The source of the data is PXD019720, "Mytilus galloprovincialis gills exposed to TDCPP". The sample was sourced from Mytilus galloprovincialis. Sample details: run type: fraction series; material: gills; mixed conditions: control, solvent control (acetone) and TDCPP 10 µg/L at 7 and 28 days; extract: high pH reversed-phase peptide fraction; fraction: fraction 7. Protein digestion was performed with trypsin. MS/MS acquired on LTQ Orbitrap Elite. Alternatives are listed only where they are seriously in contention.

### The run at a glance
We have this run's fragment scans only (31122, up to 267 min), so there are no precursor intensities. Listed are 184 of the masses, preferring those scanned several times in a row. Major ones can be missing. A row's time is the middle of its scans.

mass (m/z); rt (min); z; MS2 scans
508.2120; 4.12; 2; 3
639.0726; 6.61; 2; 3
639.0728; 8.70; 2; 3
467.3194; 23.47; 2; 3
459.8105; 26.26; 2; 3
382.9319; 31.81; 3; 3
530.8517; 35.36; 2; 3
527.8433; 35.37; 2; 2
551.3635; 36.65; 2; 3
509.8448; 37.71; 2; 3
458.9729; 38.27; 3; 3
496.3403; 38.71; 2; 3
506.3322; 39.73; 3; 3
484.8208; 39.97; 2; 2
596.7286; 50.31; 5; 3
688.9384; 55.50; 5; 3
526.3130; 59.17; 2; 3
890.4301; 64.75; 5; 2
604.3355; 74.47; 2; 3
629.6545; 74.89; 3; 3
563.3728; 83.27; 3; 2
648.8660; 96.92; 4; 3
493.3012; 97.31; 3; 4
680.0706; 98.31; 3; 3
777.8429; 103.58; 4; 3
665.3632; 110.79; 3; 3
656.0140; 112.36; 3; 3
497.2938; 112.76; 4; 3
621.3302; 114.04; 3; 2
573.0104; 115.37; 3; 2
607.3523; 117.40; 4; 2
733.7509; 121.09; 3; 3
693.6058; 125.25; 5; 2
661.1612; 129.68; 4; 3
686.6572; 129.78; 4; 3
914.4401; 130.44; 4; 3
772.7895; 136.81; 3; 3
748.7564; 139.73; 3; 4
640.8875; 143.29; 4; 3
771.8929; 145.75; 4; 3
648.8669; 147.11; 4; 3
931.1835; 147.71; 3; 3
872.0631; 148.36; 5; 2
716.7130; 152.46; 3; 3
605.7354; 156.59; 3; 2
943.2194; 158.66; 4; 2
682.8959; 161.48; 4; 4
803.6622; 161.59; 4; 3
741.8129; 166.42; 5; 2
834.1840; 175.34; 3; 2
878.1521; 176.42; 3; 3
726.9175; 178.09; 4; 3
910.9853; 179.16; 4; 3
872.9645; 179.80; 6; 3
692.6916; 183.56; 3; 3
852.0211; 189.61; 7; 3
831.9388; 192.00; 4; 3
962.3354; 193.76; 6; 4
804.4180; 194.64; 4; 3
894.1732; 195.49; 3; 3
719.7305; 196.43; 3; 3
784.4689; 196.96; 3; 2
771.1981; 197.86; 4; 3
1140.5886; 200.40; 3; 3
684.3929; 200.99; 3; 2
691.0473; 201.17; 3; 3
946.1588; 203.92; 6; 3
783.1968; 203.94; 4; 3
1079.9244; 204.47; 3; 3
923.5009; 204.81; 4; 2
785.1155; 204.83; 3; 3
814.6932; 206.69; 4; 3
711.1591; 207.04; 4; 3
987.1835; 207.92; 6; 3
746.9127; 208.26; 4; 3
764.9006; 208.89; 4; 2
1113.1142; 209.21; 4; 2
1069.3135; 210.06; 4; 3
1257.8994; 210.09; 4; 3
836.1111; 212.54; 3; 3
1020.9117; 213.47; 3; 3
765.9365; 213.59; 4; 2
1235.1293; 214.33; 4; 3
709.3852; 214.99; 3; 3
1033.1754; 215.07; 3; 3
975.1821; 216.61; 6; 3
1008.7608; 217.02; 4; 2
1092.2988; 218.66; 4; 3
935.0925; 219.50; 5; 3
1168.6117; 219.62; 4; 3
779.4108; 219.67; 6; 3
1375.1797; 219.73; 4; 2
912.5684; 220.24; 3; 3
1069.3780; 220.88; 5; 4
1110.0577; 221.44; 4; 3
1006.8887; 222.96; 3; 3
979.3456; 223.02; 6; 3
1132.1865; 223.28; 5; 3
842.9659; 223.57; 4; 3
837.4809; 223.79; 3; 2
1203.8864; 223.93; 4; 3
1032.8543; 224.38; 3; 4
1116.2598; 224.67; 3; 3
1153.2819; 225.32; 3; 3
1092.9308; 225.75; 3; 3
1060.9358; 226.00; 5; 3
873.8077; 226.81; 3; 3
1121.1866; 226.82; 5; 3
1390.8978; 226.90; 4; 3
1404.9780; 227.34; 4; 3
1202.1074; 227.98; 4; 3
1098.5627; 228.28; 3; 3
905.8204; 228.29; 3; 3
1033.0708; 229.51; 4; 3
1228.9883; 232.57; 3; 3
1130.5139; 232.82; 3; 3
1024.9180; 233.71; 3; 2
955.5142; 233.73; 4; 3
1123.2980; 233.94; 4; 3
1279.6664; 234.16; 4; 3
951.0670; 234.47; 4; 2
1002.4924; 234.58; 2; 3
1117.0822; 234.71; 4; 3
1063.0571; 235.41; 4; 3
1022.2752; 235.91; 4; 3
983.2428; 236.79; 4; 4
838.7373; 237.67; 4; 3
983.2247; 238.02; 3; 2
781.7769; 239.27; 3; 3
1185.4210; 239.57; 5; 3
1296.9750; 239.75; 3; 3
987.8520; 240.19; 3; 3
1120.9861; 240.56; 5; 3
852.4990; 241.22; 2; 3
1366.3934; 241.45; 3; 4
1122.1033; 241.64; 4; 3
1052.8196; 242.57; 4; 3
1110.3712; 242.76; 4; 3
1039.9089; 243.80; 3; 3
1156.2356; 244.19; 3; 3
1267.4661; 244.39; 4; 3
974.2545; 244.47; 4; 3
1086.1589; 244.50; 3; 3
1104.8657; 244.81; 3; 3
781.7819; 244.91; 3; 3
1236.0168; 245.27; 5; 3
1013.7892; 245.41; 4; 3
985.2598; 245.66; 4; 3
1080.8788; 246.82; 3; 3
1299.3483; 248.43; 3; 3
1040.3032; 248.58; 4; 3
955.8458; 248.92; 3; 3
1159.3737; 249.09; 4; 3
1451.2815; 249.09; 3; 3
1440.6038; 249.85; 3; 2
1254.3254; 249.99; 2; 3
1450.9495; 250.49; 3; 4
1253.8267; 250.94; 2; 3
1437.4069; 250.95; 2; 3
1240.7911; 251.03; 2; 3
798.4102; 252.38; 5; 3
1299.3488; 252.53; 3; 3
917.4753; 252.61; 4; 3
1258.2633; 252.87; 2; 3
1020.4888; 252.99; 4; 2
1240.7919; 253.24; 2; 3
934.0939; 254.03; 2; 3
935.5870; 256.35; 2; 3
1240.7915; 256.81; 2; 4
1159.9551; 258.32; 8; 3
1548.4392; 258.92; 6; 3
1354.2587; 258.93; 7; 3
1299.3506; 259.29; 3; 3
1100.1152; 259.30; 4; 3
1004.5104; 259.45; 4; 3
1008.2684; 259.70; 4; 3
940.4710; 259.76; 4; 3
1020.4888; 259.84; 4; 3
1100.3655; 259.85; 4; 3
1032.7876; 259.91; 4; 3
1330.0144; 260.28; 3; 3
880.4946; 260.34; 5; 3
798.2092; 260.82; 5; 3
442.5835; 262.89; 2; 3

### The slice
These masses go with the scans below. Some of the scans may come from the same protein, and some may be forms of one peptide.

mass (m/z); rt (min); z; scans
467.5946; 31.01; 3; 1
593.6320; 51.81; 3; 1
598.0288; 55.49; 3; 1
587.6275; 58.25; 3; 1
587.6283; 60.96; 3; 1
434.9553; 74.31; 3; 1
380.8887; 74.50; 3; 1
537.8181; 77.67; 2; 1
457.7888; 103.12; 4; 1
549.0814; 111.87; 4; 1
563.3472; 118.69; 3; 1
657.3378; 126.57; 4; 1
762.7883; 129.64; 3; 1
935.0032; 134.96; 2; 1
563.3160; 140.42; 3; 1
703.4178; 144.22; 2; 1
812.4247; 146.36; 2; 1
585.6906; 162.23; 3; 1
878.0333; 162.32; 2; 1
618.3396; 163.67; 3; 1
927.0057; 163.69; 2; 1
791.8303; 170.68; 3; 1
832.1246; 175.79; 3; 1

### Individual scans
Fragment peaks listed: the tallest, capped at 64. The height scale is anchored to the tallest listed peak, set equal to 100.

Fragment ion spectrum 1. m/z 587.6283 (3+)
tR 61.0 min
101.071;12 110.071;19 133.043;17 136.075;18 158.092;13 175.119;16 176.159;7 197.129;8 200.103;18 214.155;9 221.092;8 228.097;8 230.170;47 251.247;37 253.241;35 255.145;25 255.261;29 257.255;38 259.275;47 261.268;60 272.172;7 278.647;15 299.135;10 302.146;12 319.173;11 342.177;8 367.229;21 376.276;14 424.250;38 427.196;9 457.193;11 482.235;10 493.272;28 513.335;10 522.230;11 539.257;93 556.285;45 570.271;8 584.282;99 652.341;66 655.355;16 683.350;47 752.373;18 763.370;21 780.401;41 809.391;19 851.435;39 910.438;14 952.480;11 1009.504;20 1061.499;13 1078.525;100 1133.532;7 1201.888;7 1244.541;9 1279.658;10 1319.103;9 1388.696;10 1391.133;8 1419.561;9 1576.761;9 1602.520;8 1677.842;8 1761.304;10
Candidates:
- (+229.16)-HGC(+57.02)VS(-18.01)GTAQLGYSGR (prob. 0.90)
From: a variant or close relative of H-type lectin domain-containing protein (MGAL_10B084032, A0A8B6FPI5)
Peak identities: 175.12 [y1 +R] | 319.17 [y3 +SG] | 482.24 [y4 +Y] | 539.26 [y5 +G] | 652.34 [y6 +L] | 780.40 [y7 +Q] | 851.44 [y8 +A] | 952.48 [y9 +T] | 1009.50 [y10 +G] | 1078.53 [y11 +S(-18.01)] | 367.23 [b1 +(+229.16)-H] | 424.25 [b2 +G] | 584.28 [b3 +C(+57.02)] | 683.35 [b4 +V] | 342.18 [b4^2] | 752.37 [b5 +S(-18.01)] | 809.39 [b6 +G] | 910.44 [b7 +T] | 158.09 [y1-NH3] | 302.15 [y3-NH3] | 522.23 [y5-NH3] | 763.37 [y7-NH3] | 1061.50 [y11-NH3] | 556.29 [a3] | 655.36 [a4] | 200.10 [internal AQ] | 221.09 [internal GY] | 228.10 [internal S(-18.01)GT] | 299.14 [internal S(-18.01)GTA] | 101.07 [imm Q] | 110.07 [imm H] | 133.04 [imm C(cam)] | 136.08 [imm Y] | 230.17 [intact tag]

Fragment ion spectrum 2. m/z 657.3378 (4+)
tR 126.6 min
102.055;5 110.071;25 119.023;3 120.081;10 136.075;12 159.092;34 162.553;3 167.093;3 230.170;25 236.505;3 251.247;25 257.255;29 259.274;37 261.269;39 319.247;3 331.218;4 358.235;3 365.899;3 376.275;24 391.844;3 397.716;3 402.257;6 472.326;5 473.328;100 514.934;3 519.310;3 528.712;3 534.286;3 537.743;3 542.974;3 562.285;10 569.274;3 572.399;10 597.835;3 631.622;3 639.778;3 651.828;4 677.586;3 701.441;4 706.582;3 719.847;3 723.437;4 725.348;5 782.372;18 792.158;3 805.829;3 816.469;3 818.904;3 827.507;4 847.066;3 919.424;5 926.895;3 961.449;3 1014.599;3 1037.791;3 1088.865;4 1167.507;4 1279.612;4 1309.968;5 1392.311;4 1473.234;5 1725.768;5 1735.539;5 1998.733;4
Candidates:
- (+229.16)-TAC(+57.02)YGHFGRPEFSWEVPK(+229.16) (prob. 0.99)
From: S-adenosylmethionine synthase (MGAL_10B001377, A0A8B6BFG4)
Peak identities: 376.28 [y1 +K(+229.16)] | 473.33 [y2 +P] | 572.40 [y3 +V] | 701.44 [y4 +E] | 331.22 [b1 +(+229.16)-T] | 402.26 [b2 +A] | 562.29 [b3 +C(+57.02)] | 725.35 [b4 +Y] | 782.37 [b5 +G] | 919.42 [b6 +H] | 1279.61 [b9 +FGR] | 534.29 [a3] | 102.06 [imm E] | 110.07 [imm H] | 120.08 [imm F] | 136.08 [imm Y] | 159.09 [imm W] | 230.17 [intact tag]

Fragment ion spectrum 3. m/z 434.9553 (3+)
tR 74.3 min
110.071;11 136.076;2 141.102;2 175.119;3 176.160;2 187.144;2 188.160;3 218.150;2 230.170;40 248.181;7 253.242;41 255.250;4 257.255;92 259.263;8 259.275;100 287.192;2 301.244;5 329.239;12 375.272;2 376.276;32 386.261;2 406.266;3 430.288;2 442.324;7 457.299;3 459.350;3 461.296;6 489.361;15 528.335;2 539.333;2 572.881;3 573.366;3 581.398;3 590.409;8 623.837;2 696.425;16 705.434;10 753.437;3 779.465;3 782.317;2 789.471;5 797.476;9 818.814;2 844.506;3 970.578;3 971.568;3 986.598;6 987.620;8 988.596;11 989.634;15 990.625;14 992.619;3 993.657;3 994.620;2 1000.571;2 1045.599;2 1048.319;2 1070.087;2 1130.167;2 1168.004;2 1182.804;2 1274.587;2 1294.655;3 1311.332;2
Candidates:
- (+229.16)-VIRDTIK(+229.16) (prob. 0.95)
From: S-adenosylmethionine synthase (MGAL_10B001377, A0A8B6BFG4)
Peak identities: 376.28 [y1 +K(+229.16)] | 489.36 [y2 +I] | 590.41 [y3 +T] | 705.43 [y4 +D] | 329.24 [b1 +(+229.16)-V] | 442.32 [b2 +I] | 287.19 [y3-NH3^2] | 844.51 [y5-NH3] | 581.40 [b3-NH3] | 696.43 [b4-NH3] | 797.48 [b5-NH3] | 301.24 [a1] | 230.17 [intact tag]

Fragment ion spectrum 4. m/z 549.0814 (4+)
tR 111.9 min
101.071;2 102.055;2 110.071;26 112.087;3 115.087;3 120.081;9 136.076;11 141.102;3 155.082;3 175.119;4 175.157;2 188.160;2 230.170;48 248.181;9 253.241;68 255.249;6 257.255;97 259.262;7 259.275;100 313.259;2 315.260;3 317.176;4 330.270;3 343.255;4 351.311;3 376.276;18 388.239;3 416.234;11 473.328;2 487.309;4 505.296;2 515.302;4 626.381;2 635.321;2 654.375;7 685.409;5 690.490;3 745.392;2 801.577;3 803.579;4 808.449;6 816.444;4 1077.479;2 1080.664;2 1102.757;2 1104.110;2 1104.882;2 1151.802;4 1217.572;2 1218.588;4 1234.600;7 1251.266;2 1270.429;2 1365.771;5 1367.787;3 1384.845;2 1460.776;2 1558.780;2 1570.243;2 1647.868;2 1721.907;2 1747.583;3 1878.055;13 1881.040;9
Candidates:
- (+229.16)-GEVRPGMYDILK(+229.16)K(+229.16) (prob. 0.80)
- none of these (prob. 0.20)
From: VWFA domain-containing protein (MGAL_10B006511, A0A8B6CSF4), if the peptide is right
Peak identities: 376.28 [y1 +K(+229.16)] | 416.23 [b2 +(+229.16)-GE] | 515.30 [b3 +V] | 1234.60 [b9] | 1460.78 [b11 +IL] | 654.38 [b4-NH3] | 808.45 [b6-NH3] | 1217.57 [b9-NH3] | 388.24 [a2] | 487.31 [a3] | 102.06 [imm E] | 112.09 [imm R-NH3] | 136.08 [imm Y] | 230.17 [intact tag]

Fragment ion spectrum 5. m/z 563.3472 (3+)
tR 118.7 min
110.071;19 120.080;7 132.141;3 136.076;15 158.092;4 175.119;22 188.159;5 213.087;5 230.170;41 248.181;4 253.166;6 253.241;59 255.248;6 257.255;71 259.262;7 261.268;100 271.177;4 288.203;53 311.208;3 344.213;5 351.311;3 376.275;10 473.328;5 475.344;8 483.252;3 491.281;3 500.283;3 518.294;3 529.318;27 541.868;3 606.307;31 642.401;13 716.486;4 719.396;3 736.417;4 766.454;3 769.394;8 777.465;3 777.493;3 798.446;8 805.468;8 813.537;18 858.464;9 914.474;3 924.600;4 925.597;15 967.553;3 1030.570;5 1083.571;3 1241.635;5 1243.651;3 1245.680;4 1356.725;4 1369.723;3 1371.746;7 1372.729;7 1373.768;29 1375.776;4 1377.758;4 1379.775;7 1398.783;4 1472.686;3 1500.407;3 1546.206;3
Candidates:
- (+229.16)-NFDLRPGAIVK(+229.16) (prob. 0.90)
From: S-adenosylmethionine synthase (MGAL_10B001377, A0A8B6BFG4)
Peak identities: 376.28 [y1 +K(+229.16)] | 475.34 [y2 +V] | 716.49 [y5 +GAI] | 813.54 [y6 +P] | 541.87 [y8^2 +LR] | 344.21 [b1 +(+229.16)-N] | 491.28 [b2 +F] | 606.31 [b3 +D] | 719.40 [b4 +L] | 858.46 [b5-NH3] | 1083.57 [b8-NH3] | 120.08 [imm F] | 230.17 [intact tag]

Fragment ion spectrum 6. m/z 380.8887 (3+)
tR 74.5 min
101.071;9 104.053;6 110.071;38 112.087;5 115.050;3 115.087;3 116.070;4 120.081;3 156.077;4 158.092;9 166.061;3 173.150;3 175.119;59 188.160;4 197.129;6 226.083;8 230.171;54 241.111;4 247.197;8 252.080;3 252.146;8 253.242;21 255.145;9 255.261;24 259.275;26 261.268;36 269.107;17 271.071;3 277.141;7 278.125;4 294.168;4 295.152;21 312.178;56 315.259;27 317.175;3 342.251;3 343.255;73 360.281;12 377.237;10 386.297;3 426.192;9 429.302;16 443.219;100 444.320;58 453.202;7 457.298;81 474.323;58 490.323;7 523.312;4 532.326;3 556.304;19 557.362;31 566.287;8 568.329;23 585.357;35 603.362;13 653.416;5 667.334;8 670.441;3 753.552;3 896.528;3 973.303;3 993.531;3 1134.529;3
Candidates:
- (+229.16)-LNQLMHR (prob. 0.95)
From: Coiled-coil domain-containing protein 40 (MGAL_10B003440, A0A8B6EYH3)
Peak identities: 175.12 [y1 +R] | 312.18 [y2 +H] | 443.22 [y3 +M] | 556.30 [y4 +L] | 343.26 [b1 +(+229.16)-L] | 457.30 [b2 +N] | 585.36 [b3 +Q] | 158.09 [y1-NH3] | 294.17 [y2-H2O] | 295.15 [y2-NH3] | 426.19 [y3-NH3] | 667.33 [y5-NH3] | 568.33 [b3-NH3] | 315.26 [a1] | 429.30 [a2] | 557.36 [a3] | 241.11 [internal MH-CO] | 269.11 [internal MH] | 101.07 [imm Q] | 104.05 [imm M] | 110.07 [imm H] | 112.09 [imm R-NH3] | 230.17 [intact tag]

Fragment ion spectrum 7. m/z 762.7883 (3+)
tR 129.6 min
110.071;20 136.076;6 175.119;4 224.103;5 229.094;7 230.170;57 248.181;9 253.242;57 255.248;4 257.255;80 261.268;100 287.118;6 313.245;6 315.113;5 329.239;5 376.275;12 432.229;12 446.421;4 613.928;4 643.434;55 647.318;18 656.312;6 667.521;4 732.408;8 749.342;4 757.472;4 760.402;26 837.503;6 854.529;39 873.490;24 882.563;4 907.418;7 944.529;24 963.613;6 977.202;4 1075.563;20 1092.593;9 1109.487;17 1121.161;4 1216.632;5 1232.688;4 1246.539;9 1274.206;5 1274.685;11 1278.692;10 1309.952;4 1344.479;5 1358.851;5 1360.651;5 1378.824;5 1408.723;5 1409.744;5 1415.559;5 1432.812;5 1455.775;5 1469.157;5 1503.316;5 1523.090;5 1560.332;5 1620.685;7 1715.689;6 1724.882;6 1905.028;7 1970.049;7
Candidates:
- (+229.16)-SDSAGILAMK(+229.16)PNPGLK(+229.16) (prob. 0.99)
From: Uncharacterized protein (MGAL_10B086762, A0A8B6GSD3)
Peak identities: 376.28 [y1 +K(+229.16)] | 643.43 [y4 +PGL] | 757.47 [y5 +N] | 854.53 [y6 +P] | 432.23 [b2 +(+229.16)-SD] | 647.32 [b5 +SAG] | 760.40 [b6 +I] | 873.49 [b7 +L] | 944.53 [b8 +A] | 1075.56 [b9 +M] | 1432.81 [b10 +K(+229.16)] | 837.50 [y6-NH3] | 732.41 [a6] | 230.17 [intact tag]

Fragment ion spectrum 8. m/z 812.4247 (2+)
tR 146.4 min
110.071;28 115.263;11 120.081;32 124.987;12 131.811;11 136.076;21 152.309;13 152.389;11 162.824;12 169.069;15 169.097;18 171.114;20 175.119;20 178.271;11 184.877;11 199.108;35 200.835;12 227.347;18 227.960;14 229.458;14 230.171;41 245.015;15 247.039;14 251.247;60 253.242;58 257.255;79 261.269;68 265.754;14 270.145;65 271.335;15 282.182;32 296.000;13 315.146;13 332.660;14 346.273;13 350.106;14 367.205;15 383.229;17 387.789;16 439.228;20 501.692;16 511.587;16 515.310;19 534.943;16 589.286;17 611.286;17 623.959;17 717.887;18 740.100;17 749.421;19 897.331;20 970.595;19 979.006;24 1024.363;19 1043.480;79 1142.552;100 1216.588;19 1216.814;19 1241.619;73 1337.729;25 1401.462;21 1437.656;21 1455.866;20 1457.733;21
Candidates:
- TPALVVGMTSLDTYR (prob. 0.99)
From: H-type lectin domain-containing protein (MGAL_10B084032, A0A8B6FPI5)
Peak identities: 175.12 [y1 +R] | 439.23 [y3 +TY] | 1043.48 [y9] | 1142.55 [y10 +V] | 1241.62 [y11 +V] | 199.11 [b2 +TP] | 270.15 [b3 +A] | 383.23 [b4 +L] | 171.11 [a2] | 282.18 [internal PAL] | 136.08 [imm Y]

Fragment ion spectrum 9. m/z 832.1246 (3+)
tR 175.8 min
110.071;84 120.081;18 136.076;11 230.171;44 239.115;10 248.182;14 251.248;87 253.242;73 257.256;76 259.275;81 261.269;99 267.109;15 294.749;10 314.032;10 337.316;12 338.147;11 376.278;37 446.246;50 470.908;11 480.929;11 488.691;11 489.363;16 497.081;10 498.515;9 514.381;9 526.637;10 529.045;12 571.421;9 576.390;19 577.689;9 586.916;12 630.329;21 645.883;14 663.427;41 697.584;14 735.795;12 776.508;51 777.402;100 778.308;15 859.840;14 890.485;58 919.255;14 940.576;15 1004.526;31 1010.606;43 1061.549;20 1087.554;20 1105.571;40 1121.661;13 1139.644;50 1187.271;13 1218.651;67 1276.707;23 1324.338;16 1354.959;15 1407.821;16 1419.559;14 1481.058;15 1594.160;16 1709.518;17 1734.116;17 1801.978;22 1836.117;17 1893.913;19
Candidates:
- (+229.16)-TDPSFINTLHEAYLSSLK(+229.16) (prob. 0.99)
From: 5'-(N(7)-methylguanosine 5'-triphospho)-[mRNA] hydrolase (A0A126Q9D1)
Peak identities: 376.28 [y1 +K(+229.16)] | 489.36 [y2 +L] | 576.39 [y3 +S] | 663.43 [y4 +S] | 776.51 [y5 +L] | 1010.61 [y7 +AY] | 1139.64 [y8 +E] | 1276.71 [y9 +H] | 446.25 [b2 +(+229.16)-TD] | 630.33 [b4 +PS] | 777.40 [b5 +F] | 890.49 [b6 +I] | 1004.53 [b7 +N] | 1105.57 [b8 +T] | 1218.65 [b9 +L] | 1121.66 [y8-H2O] | 1087.55 [b8-H2O] | 239.12 [internal HE-CO] | 267.11 [internal HE] | 338.15 [internal HEA] | 110.07 [imm H] | 120.08 [imm F] | 136.08 [imm Y] | 230.17 [intact tag]

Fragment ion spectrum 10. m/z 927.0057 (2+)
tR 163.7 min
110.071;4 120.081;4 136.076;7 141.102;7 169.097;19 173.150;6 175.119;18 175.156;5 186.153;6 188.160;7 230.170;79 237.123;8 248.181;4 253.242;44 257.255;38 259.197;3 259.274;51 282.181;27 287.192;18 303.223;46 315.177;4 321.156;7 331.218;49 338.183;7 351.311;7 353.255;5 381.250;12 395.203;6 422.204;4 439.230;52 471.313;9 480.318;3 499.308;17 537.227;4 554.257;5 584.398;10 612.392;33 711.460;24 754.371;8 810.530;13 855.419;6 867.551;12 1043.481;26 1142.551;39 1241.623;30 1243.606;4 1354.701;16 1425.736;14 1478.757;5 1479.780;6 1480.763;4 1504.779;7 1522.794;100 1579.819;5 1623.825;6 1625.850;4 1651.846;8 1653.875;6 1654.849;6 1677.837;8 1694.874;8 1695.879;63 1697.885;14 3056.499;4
Relative to scan 8, the neutral mass is about 229.16 Da heavier. Shared peaks include that scan's y1, y3, y9, y10 and y11. Shifted by that mass: scan 8's b3 to 499.31, b4 to 612.39.
Candidates:
- (+229.16)-TPALVVGMTSLDTYR (prob. 0.99)
From: H-type lectin domain-containing protein (MGAL_10B084032, A0A8B6FPI5)
Peak identities: 175.12 [y1 +R] | 338.18 [y2 +Y] | 439.23 [y3 +T] | 554.26 [y4 +D] | 754.37 [y6 +SL] | 855.42 [y7 +T] | 1043.48 [y9 +GM] | 1142.55 [y10 +V] | 1241.62 [y11 +V] | 1354.70 [y12 +L] | 1425.74 [y13 +A] | 1522.79 [y14 +P] | 331.22 [b1 +(+229.16)-T] | 499.31 [b3 +PA] | 612.39 [b4 +L] | 711.46 [b5 +V] | 810.53 [b6 +V] | 867.55 [b7 +G] | 321.16 [y2-NH3] | 422.20 [y3-NH3] | 537.23 [y4-NH3] | 1504.78 [y14-H2O] | 303.22 [a1] | 471.31 [a3] | 584.40 [a4] | 141.10 [internal PA-CO] | 169.10 [internal PA] | 282.18 [internal PAL] | 381.25 [internal PALV] | 480.32 [internal PALVV] | 136.08 [imm Y] | 230.17 [intact tag]

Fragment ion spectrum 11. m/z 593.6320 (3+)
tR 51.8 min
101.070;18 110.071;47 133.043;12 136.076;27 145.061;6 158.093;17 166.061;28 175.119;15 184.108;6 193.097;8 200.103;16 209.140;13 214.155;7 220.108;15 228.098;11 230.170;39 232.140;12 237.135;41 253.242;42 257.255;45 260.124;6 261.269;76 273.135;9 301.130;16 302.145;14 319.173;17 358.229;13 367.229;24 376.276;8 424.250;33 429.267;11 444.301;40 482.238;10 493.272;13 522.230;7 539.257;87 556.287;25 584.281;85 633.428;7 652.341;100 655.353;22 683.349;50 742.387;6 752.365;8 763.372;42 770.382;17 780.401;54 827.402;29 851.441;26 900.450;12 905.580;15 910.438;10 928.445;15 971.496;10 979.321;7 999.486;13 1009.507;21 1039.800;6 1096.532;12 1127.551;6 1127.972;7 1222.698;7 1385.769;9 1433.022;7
Compared with scan 1, the neutral mass is about 18.01 Da heavier. Recurring here: scan 1's y1, y3, y4, y5, y6, y7, y8 and y10. Moved by the same mass: scan 1's b5 to 770.38, b6 to 827.40, b7 to 928.45, y11 to 1096.53.
Candidates:
- (+229.16)-HGC(+57.02)VSGTAQLGYSGR (prob. 0.99)
From: a variant or close relative of H-type lectin domain-containing protein (MGAL_10B084032, A0A8B6FPI5)
Peak identities: 175.12 [y1 +R] | 232.14 [y2 +G] | 319.17 [y3 +S] | 482.24 [y4 +Y] | 539.26 [y5 +G] | 652.34 [y6 +L] | 780.40 [y7 +Q] | 851.44 [y8 +A] | 1009.51 [y10 +GT] | 1096.53 [y11 +S] | 367.23 [b1 +(+229.16)-H] | 424.25 [b2 +G] | 584.28 [b3 +C(+57.02)] | 683.35 [b4 +V] | 770.38 [b5 +S] | 827.40 [b6 +G] | 928.45 [b7 +T] | 999.49 [b8 +A] | 1127.55 [b9 +Q] | 158.09 [y1-NH3] | 302.15 [y3-NH3] | 522.23 [y5-NH3] | 763.37 [y7-NH3] | 752.37 [b5-H2O] | 910.44 [b7-H2O] | 556.29 [a3] | 655.35 [a4] | 742.39 [a5] | 900.45 [a7] | 971.50 [a8] | 145.06 [internal SG] | 200.10 [internal AQ] | 101.07 [imm Q] | 110.07 [imm H] | 133.04 [imm C(cam)] | 136.08 [imm Y] | 230.17 [intact tag]

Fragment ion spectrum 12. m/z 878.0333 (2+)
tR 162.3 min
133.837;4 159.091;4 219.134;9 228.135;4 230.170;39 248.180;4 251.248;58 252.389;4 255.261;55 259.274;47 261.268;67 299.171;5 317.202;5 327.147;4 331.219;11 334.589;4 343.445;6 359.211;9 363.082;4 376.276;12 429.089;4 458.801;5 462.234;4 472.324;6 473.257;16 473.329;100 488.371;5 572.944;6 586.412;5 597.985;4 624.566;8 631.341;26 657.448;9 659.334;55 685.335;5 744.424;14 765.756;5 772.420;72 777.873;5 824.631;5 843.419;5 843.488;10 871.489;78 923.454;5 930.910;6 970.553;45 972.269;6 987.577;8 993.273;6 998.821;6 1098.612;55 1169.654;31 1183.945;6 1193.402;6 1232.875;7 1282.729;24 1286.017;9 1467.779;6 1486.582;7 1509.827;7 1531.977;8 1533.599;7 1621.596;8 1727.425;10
Candidates:
- (+229.16)-EGGWIVVQAIPK(+229.16) (prob. 0.99)
From: Galectin domain-containing protein (MGAL_10B059575, A0A8B6H8S0)
Peak identities: 376.28 [y1 +K(+229.16)] | 473.33 [y2 +P] | 586.41 [y3 +I] | 657.45 [y4 +A] | 359.21 [b1 +(+229.16)-E] | 473.26 [b3 +GG] | 659.33 [b4 +W] | 772.42 [b5 +I] | 871.49 [b6 +V] | 970.55 [b7 +V] | 1098.61 [b8 +Q] | 1169.65 [b9 +A] | 1282.73 [b10 +I] | 331.22 [a1] | 631.34 [a4] | 744.42 [a5] | 843.49 [a6] | 228.14 [internal VQ] | 299.17 [internal VQA] | 159.09 [imm W] | 230.17 [intact tag]

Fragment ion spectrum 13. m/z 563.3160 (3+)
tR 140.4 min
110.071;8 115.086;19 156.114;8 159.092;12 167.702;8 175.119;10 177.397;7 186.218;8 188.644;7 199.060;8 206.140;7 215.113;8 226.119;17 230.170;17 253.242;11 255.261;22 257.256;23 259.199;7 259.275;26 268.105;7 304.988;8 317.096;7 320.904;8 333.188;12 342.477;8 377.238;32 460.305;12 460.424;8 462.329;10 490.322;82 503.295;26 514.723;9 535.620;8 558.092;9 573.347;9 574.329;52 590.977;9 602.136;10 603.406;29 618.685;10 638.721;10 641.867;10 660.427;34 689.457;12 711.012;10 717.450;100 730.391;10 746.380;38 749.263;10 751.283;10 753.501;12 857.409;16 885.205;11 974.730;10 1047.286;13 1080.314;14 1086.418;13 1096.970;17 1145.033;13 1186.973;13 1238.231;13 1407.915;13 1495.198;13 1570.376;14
Candidates:
- (+229.16)-FIIGGPQGDAGLTGR (prob. 0.99)
From: S-adenosylmethionine synthase (MGAL_10B001377, A0A8B6BFG4)
Peak identities: 175.12 [y1 +R] | 333.19 [y3 +TG] | 503.30 [y5 +GL] | 574.33 [y6 +A] | 746.38 [y8 +GD] | 377.24 [b1 +(+229.16)-F] | 490.32 [b2 +I] | 603.41 [b3 +I] | 660.43 [b4 +G] | 717.45 [b5 +G] | 215.11 [y2-NH3] | 857.41 [y9-NH3] | 462.33 [a2] | 689.46 [a5] | 226.12 [internal PQ] | 230.17 [intact tag]

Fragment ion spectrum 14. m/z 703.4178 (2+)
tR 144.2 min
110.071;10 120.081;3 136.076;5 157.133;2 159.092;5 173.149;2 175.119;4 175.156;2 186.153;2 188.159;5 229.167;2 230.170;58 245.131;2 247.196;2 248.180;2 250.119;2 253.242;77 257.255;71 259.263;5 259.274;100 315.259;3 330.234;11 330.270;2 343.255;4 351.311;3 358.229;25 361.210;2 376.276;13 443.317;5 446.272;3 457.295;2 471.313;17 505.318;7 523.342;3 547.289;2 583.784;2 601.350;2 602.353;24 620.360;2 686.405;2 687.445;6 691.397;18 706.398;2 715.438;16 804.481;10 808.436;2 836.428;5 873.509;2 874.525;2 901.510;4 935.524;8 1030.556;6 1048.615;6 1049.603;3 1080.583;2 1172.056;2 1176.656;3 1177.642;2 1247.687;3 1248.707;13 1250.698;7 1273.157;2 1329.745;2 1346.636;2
Candidates:
- (+229.16)-QIMLWEK(+229.16) (prob. 0.99)
From: Coiled-coil domain-containing protein 40 (MGAL_10B003440, A0A8B6EYH3)
Peak identities: 376.28 [y1 +K(+229.16)] | 505.32 [y2 +E] | 691.40 [y3 +W] | 804.48 [y4 +L] | 935.52 [y5 +M] | 1048.62 [y6 +I] | 358.23 [b1 +(+229.16)-Q] | 471.31 [b2 +I] | 602.35 [b3 +M] | 715.44 [b4 +L] | 901.51 [b5 +W] | 1030.56 [b6 +E] | 330.23 [a1] | 443.32 [a2] | 687.45 [a4] | 159.09 [imm W] | 230.17 [intact tag]

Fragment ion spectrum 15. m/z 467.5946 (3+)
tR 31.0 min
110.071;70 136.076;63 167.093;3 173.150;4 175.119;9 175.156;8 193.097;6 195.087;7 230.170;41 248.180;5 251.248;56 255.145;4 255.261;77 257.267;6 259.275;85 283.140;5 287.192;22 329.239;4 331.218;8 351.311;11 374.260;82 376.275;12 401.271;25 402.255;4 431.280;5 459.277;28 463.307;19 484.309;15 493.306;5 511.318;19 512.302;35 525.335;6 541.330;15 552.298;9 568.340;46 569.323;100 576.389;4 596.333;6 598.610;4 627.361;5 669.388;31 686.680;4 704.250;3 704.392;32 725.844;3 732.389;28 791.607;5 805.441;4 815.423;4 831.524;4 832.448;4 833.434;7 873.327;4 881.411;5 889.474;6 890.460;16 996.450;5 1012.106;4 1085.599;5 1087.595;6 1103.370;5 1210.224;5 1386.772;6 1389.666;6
Candidates: no peptide assigned

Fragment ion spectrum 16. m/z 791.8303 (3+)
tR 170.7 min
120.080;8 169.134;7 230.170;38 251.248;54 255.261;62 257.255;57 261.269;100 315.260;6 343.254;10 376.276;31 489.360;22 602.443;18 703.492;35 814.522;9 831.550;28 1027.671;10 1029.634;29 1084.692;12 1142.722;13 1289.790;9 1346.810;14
Candidates:
- (+229.16)-IAK(+229.16)EEIFGPVQTLIK(+229.16) (prob. 0.99)
From: Omega-crystallin (MGAL_10B070892, A0A8B6GTS1)
Peak identities: 376.28 [y1 +K(+229.16)] | 489.36 [y2 +I] | 602.44 [y3 +L] | 703.49 [y4 +T] | 831.55 [y5 +Q] | 1027.67 [y7 +PV] | 1084.69 [y8 +G] | 343.25 [b1 +(+229.16)-I] | 1029.63 [b5] | 1142.72 [b6 +I] | 1289.79 [b7 +F] | 1346.81 [b8 +G] | 814.52 [y5-NH3] | 315.26 [a1] | 120.08 [imm F] | 230.17 [intact tag]

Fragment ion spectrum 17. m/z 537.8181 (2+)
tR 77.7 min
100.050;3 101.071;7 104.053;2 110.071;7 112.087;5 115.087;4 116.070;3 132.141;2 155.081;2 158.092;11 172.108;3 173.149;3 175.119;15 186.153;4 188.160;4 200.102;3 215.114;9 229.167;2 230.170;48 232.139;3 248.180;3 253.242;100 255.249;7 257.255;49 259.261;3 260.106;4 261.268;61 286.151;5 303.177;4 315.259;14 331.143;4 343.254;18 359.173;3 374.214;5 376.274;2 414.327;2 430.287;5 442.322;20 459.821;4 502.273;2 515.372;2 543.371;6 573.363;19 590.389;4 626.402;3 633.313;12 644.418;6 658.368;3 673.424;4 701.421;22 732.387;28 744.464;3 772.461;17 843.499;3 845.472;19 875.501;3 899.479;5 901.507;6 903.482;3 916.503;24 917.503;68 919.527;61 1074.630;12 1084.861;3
Candidates:
- (+229.16)-LVMQAAGR (prob. 0.99)
From: Omega-crystallin (MGAL_10B070892, A0A8B6GTS1)
Peak identities: 175.12 [y1 +R] | 232.14 [y2 +G] | 303.18 [y3 +A] | 374.21 [y4 +A] | 502.27 [y5 +Q] | 633.31 [y6 +M] | 732.39 [y7 +V] | 343.25 [b1 +(+229.16)-L] | 442.32 [b2 +V] | 573.36 [b3 +M] | 701.42 [b4 +Q] | 772.46 [b5 +A] | 843.50 [b6 +A] | 158.09 [y1-NH3] | 215.11 [y2-NH3] | 286.15 [y3-NH3] | 315.26 [a1] | 414.33 [a2] | 673.42 [a4] | 744.46 [a5] | 1074.63 [precursor] | 200.10 [internal AAG] | 331.14 [internal MQA] | 359.17 [internal VMQ] | 101.07 [imm Q] | 104.05 [imm M] | 112.09 [imm R-NH3] | 230.17 [intact tag]

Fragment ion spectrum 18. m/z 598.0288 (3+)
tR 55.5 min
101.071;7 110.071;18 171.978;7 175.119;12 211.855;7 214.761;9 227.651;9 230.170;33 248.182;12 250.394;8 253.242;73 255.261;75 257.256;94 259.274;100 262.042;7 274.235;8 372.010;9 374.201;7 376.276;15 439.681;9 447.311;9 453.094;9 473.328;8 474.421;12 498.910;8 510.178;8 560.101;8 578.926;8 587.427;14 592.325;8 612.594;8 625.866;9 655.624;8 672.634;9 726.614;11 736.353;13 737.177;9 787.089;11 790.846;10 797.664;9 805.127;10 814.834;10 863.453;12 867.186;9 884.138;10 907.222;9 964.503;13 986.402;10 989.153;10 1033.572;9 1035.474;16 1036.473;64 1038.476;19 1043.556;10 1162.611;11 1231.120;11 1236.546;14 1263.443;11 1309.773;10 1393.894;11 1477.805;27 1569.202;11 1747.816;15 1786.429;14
Candidates:
- (+229.16)-K(+229.16)QLTQC(+57.02)QAK(+229.16) (prob. 0.75)
- none of these (prob. 0.25)
From: Coiled-coil domain-containing protein 40 (MGAL_10B003440, A0A8B6EYH3), if the peptide is right
Peak identities: 376.28 [y1 +K(+229.16)] | 447.31 [y2 +A] | 863.45 [y5 +QC(+57.02)Q] | 964.50 [y6 +T] | 587.43 [b1 +(+229.16)-K(+229.16)] | 101.07 [imm Q] | 230.17 [intact tag]

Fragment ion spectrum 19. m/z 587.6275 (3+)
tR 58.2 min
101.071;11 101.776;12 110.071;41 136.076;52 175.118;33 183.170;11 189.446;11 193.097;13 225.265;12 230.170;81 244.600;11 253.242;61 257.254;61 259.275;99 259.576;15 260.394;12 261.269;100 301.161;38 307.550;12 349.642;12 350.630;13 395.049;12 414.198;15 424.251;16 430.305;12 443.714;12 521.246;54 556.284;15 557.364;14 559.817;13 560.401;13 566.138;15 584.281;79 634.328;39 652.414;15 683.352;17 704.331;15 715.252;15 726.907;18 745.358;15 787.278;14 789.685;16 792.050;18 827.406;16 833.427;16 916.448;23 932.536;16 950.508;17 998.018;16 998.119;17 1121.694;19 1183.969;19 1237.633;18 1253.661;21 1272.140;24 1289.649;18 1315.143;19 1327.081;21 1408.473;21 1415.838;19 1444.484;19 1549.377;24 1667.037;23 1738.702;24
Same precursor as scan 1, but 3 min earlier. A modification may sit on another residue here, which would move the fragments between the two sites. Shared peaks include scan 1's b2, b3, b4 and y1.
Candidates:
- (+229.16)-HGC(+57.02)VSGTAQLGYS(-18.01)GR (prob. 0.85)
- none of these (prob. 0.15)
From: a variant or close relative of H-type lectin domain-containing protein (MGAL_10B084032, A0A8B6FPI5)
Peak identities: 175.12 [y1 +R] | 301.16 [y3 +S(-18.01)G] | 521.25 [y5 +GY] | 634.33 [y6 +L] | 833.43 [y8 +AQ] | 424.25 [b2 +(+229.16)-HG] | 584.28 [b3 +C(+57.02)] | 683.35 [b4 +V] | 827.41 [b6 +SG] | 414.20 [b6^2] | 745.36 [y7-NH3] | 556.28 [a3] | 101.07 [imm Q] | 110.07 [imm H] | 136.08 [imm Y] | 230.17 [intact tag]

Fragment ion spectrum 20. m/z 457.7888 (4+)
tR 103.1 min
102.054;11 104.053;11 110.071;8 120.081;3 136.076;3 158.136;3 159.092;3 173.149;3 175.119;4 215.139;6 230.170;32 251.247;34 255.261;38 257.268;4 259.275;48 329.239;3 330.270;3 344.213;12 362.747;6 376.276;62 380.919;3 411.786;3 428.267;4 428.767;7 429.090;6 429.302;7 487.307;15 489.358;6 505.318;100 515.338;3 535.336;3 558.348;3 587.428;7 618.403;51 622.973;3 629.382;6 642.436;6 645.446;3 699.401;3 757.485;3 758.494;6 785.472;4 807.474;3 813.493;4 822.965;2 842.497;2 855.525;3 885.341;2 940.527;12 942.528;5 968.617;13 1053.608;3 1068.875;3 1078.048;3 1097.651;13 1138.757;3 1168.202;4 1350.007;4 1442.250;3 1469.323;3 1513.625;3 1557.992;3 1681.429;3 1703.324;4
Candidates:
- (+229.16)-K(+229.16)HMIEILEK(+229.16) (prob. 0.99)
From: EF-hand domain-containing protein (MGAL_10B030447, A0A8B6F888)
Peak identities: 376.28 [y1 +K(+229.16)] | 505.32 [y2 +E] | 618.40 [y3 +L] | 487.31 [y6^2 +IEI] | 587.43 [b1 +(+229.16)-K(+229.16)] | 362.75 [b2^2 +H] | 855.53 [b3 +M] | 428.27 [b3^2] | 968.62 [b4 +I] | 1097.65 [b5 +E] | 102.05 [imm E] | 104.05 [imm M] | 110.07 [imm H] | 230.17 [intact tag]

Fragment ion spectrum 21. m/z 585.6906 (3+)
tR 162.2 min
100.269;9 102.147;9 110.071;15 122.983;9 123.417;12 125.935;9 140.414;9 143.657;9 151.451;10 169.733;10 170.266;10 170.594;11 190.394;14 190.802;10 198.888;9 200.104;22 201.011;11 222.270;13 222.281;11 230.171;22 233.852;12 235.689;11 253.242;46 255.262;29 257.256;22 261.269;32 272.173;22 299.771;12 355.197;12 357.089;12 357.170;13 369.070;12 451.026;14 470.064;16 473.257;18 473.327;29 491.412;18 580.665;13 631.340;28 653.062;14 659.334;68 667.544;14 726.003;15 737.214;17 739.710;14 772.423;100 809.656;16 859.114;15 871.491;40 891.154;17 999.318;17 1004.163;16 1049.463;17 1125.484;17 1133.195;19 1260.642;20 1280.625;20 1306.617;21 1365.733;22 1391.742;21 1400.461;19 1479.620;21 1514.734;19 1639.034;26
The same neutral mass as scan 12, in a different charge state and at about the same time. Shared peaks include that scan's b3, b4, b5, b6 and y2.
Candidates:
- (+229.16)-EGGWIVVQAIPK(+229.16) (prob. 0.90)
From: Galectin domain-containing protein (MGAL_10B059575, A0A8B6H8S0)
Peak identities: 473.33 [y2 +PK(+229.16)] | 473.26 [b3 +(+229.16)-EGG] | 659.33 [b4 +W] | 772.42 [b5 +I] | 871.49 [b6 +V] | 631.34 [a4] | 230.17 [intact tag]

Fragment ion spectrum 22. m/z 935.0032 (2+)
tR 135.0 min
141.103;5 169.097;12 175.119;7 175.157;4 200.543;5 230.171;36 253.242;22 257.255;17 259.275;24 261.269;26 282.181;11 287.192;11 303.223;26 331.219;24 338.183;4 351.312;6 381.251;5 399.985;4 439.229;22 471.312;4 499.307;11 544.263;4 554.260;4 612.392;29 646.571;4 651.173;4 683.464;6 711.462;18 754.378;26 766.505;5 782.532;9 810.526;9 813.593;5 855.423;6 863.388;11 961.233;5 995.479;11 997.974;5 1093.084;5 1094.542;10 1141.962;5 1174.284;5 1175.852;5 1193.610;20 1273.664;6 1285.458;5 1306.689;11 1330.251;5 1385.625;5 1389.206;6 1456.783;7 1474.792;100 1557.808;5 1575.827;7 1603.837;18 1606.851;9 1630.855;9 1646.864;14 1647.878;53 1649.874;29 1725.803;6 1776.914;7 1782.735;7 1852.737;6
Relative to scan 10, the neutral mass is about 15.99 Da heavier. Shared peaks include scan 10's b5, b6, y1, y2, y3, y4, y6 and y7.
Candidates:
- (+229.16)-TPALVVGM(+15.99)TSLDTYR (prob. 0.99)
From: H-type lectin domain-containing protein (MGAL_10B084032, A0A8B6FPI5)
Peak identities: 175.12 [y1 +R] | 338.18 [y2 +Y] | 439.23 [y3 +T] | 554.26 [y4 +D] | 754.38 [y6 +SL] | 855.42 [y7 +T] | 331.22 [b1 +(+229.16)-T] | 499.31 [b3 +PA] | 612.39 [b4 +L] | 711.46 [b5 +V] | 810.53 [b6 +V] | 995.48 [y9-CH4SO] | 1193.61 [y11-CH4SO] | 1474.79 [y14-CH4SO] | 303.22 [a1] | 471.31 [a3] | 683.46 [a5] | 782.53 [a6] | 282.18 [internal PAL] | 381.25 [internal PALV] | 230.17 [intact tag]

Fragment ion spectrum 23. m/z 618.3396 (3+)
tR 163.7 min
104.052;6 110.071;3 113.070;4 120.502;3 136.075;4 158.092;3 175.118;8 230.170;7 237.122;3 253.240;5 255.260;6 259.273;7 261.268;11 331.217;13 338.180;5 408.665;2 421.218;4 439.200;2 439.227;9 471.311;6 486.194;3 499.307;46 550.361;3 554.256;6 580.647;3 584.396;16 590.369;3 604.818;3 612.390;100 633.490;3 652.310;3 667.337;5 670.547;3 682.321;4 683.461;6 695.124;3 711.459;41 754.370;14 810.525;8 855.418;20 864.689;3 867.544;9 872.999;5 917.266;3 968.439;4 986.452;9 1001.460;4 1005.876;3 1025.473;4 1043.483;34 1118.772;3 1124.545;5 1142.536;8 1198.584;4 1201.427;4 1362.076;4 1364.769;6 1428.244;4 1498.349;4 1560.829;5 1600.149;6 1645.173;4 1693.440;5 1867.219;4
The same neutral mass as scan 10, at another charge and at about the same time. Recurring here: that scan's y1, y2, y3, y4, y6, y7, y9 and y10.
Candidates:
- (+229.16)-TPALVVGMTSLDTYR (prob. 0.99)
From: H-type lectin domain-containing protein (MGAL_10B084032, A0A8B6FPI5)
Peak identities: 175.12 [y1 +R] | 338.18 [y2 +Y] | 439.23 [y3 +T] | 554.26 [y4 +D] | 667.34 [y5 +L] | 754.37 [y6 +S] | 855.42 [y7 +T] | 986.45 [y8 +M] | 1043.48 [y9 +G] | 1142.54 [y10 +V] | 331.22 [b1 +(+229.16)-T] | 499.31 [b3 +PA] | 612.39 [b4 +L] | 711.46 [b5 +V] | 810.53 [b6 +V] | 867.54 [b7 +G] | 158.09 [y1-NH3] | 421.22 [y3-H2O] | 968.44 [y8-H2O] | 1025.47 [y9-H2O] | 1124.55 [y10-H2O] | 471.31 [a3] | 584.40 [a4] | 683.46 [a5] | 104.05 [imm M] | 136.08 [imm Y] | 230.17 [intact tag]

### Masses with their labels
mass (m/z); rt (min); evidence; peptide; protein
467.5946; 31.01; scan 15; unlabelled; -
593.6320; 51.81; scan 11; (+229.16)-HGC(+57.02)VSGTAQLGYSGR; a variant or close relative of H-type lectin domain-containing protein (A0A8B6FPI5)
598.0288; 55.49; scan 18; (+229.16)-K(+229.16)QLTQC(+57.02)QAK(+229.16) (uncertain); Coiled-coil domain-containing protein 40 (A0A8B6EYH3), if the peptide is right
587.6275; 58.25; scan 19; (+229.16)-HGC(+57.02)VSGTAQLGYS(-18.01)GR; a variant or close relative of H-type lectin domain-containing protein (A0A8B6FPI5)
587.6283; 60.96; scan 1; (+229.16)-HGC(+57.02)VS(-18.01)GTAQLGYSGR; a variant or close relative of H-type lectin domain-containing protein (A0A8B6FPI5)
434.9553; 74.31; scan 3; (+229.16)-VIRDTIK(+229.16); S-adenosylmethionine synthase (A0A8B6BFG4)
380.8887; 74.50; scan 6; (+229.16)-LNQLMHR; Coiled-coil domain-containing protein 40 (A0A8B6EYH3)
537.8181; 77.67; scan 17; (+229.16)-LVMQAAGR; Omega-crystallin (A0A8B6GTS1)
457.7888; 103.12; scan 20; (+229.16)-K(+229.16)HMIEILEK(+229.16); EF-hand domain-containing protein (A0A8B6F888)
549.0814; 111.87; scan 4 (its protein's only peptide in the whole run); (+229.16)-GEVRPGMYDILK(+229.16)K(+229.16) (uncertain); VWFA domain-containing protein (A0A8B6CSF4), if the peptide is right (rests on one peptide)
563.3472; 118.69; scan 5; (+229.16)-NFDLRPGAIVK(+229.16); S-adenosylmethionine synthase (A0A8B6BFG4)
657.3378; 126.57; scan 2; (+229.16)-TAC(+57.02)YGHFGRPEFSWEVPK(+229.16); S-adenosylmethionine synthase (A0A8B6BFG4)
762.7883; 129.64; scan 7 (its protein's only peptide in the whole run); (+229.16)-SDSAGILAMK(+229.16)PNPGLK(+229.16); Uncharacterized protein (A0A8B6GSD3) (rests on one peptide)
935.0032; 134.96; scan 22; (+229.16)-TPALVVGM(+15.99)TSLDTYR; H-type lectin domain-containing protein (A0A8B6FPI5)
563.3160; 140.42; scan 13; (+229.16)-FIIGGPQGDAGLTGR; S-adenosylmethionine synthase (A0A8B6BFG4)
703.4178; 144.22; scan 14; (+229.16)-QIMLWEK(+229.16); Coiled-coil domain-containing protein 40 (A0A8B6EYH3)
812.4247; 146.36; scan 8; TPALVVGMTSLDTYR; H-type lectin domain-containing protein (A0A8B6FPI5)
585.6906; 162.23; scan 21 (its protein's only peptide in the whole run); (+229.16)-EGGWIVVQAIPK(+229.16); Galectin domain-containing protein (A0A8B6H8S0) (rests on one peptide)
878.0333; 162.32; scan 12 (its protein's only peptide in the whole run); (+229.16)-EGGWIVVQAIPK(+229.16); Galectin domain-containing protein (A0A8B6H8S0) (rests on one peptide)
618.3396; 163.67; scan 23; (+229.16)-TPALVVGMTSLDTYR; H-type lectin domain-containing protein (A0A8B6FPI5)
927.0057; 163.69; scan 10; (+229.16)-TPALVVGMTSLDTYR; H-type lectin domain-containing protein (A0A8B6FPI5)
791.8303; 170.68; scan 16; (+229.16)-IAK(+229.16)EEIFGPVQTLIK(+229.16); Omega-crystallin (A0A8B6GTS1)
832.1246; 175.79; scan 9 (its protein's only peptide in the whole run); (+229.16)-TDPSFINTLHEAYLSSLK(+229.16); 5'-(N(7)-methylguanosine 5'-triphospho)-[mRNA] hydrolase (A0A126Q9D1) (rests on one peptide)

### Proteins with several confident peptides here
- Scans 1, 8, 10, 11, 19, 22 and 23: 2 peptides of H-type lectin domain-containing protein (MGAL_10B084032, A0A8B6FPI5) or of its close relatives.
- Scans 2, 3, 5 and 13: 4 peptides of S-adenosylmethionine synthase (MGAL_10B001377, A0A8B6BFG4). These scans cover residues 98-104, 266-280, 368-378 and 390-407 of its 411 residues.
- Scans 6 and 14: 2 peptides of Coiled-coil domain-containing protein 40 (MGAL_10B003440, A0A8B6EYH3). These scans cover residues 373-379 and 436-442 of its 671 residues. Scan 18 may belong here too.
- Scans 16 and 17: 2 peptides of Omega-crystallin (MGAL_10B070892, A0A8B6GTS1). These scans cover residues 247-254 and 390-404 of its 495 residues.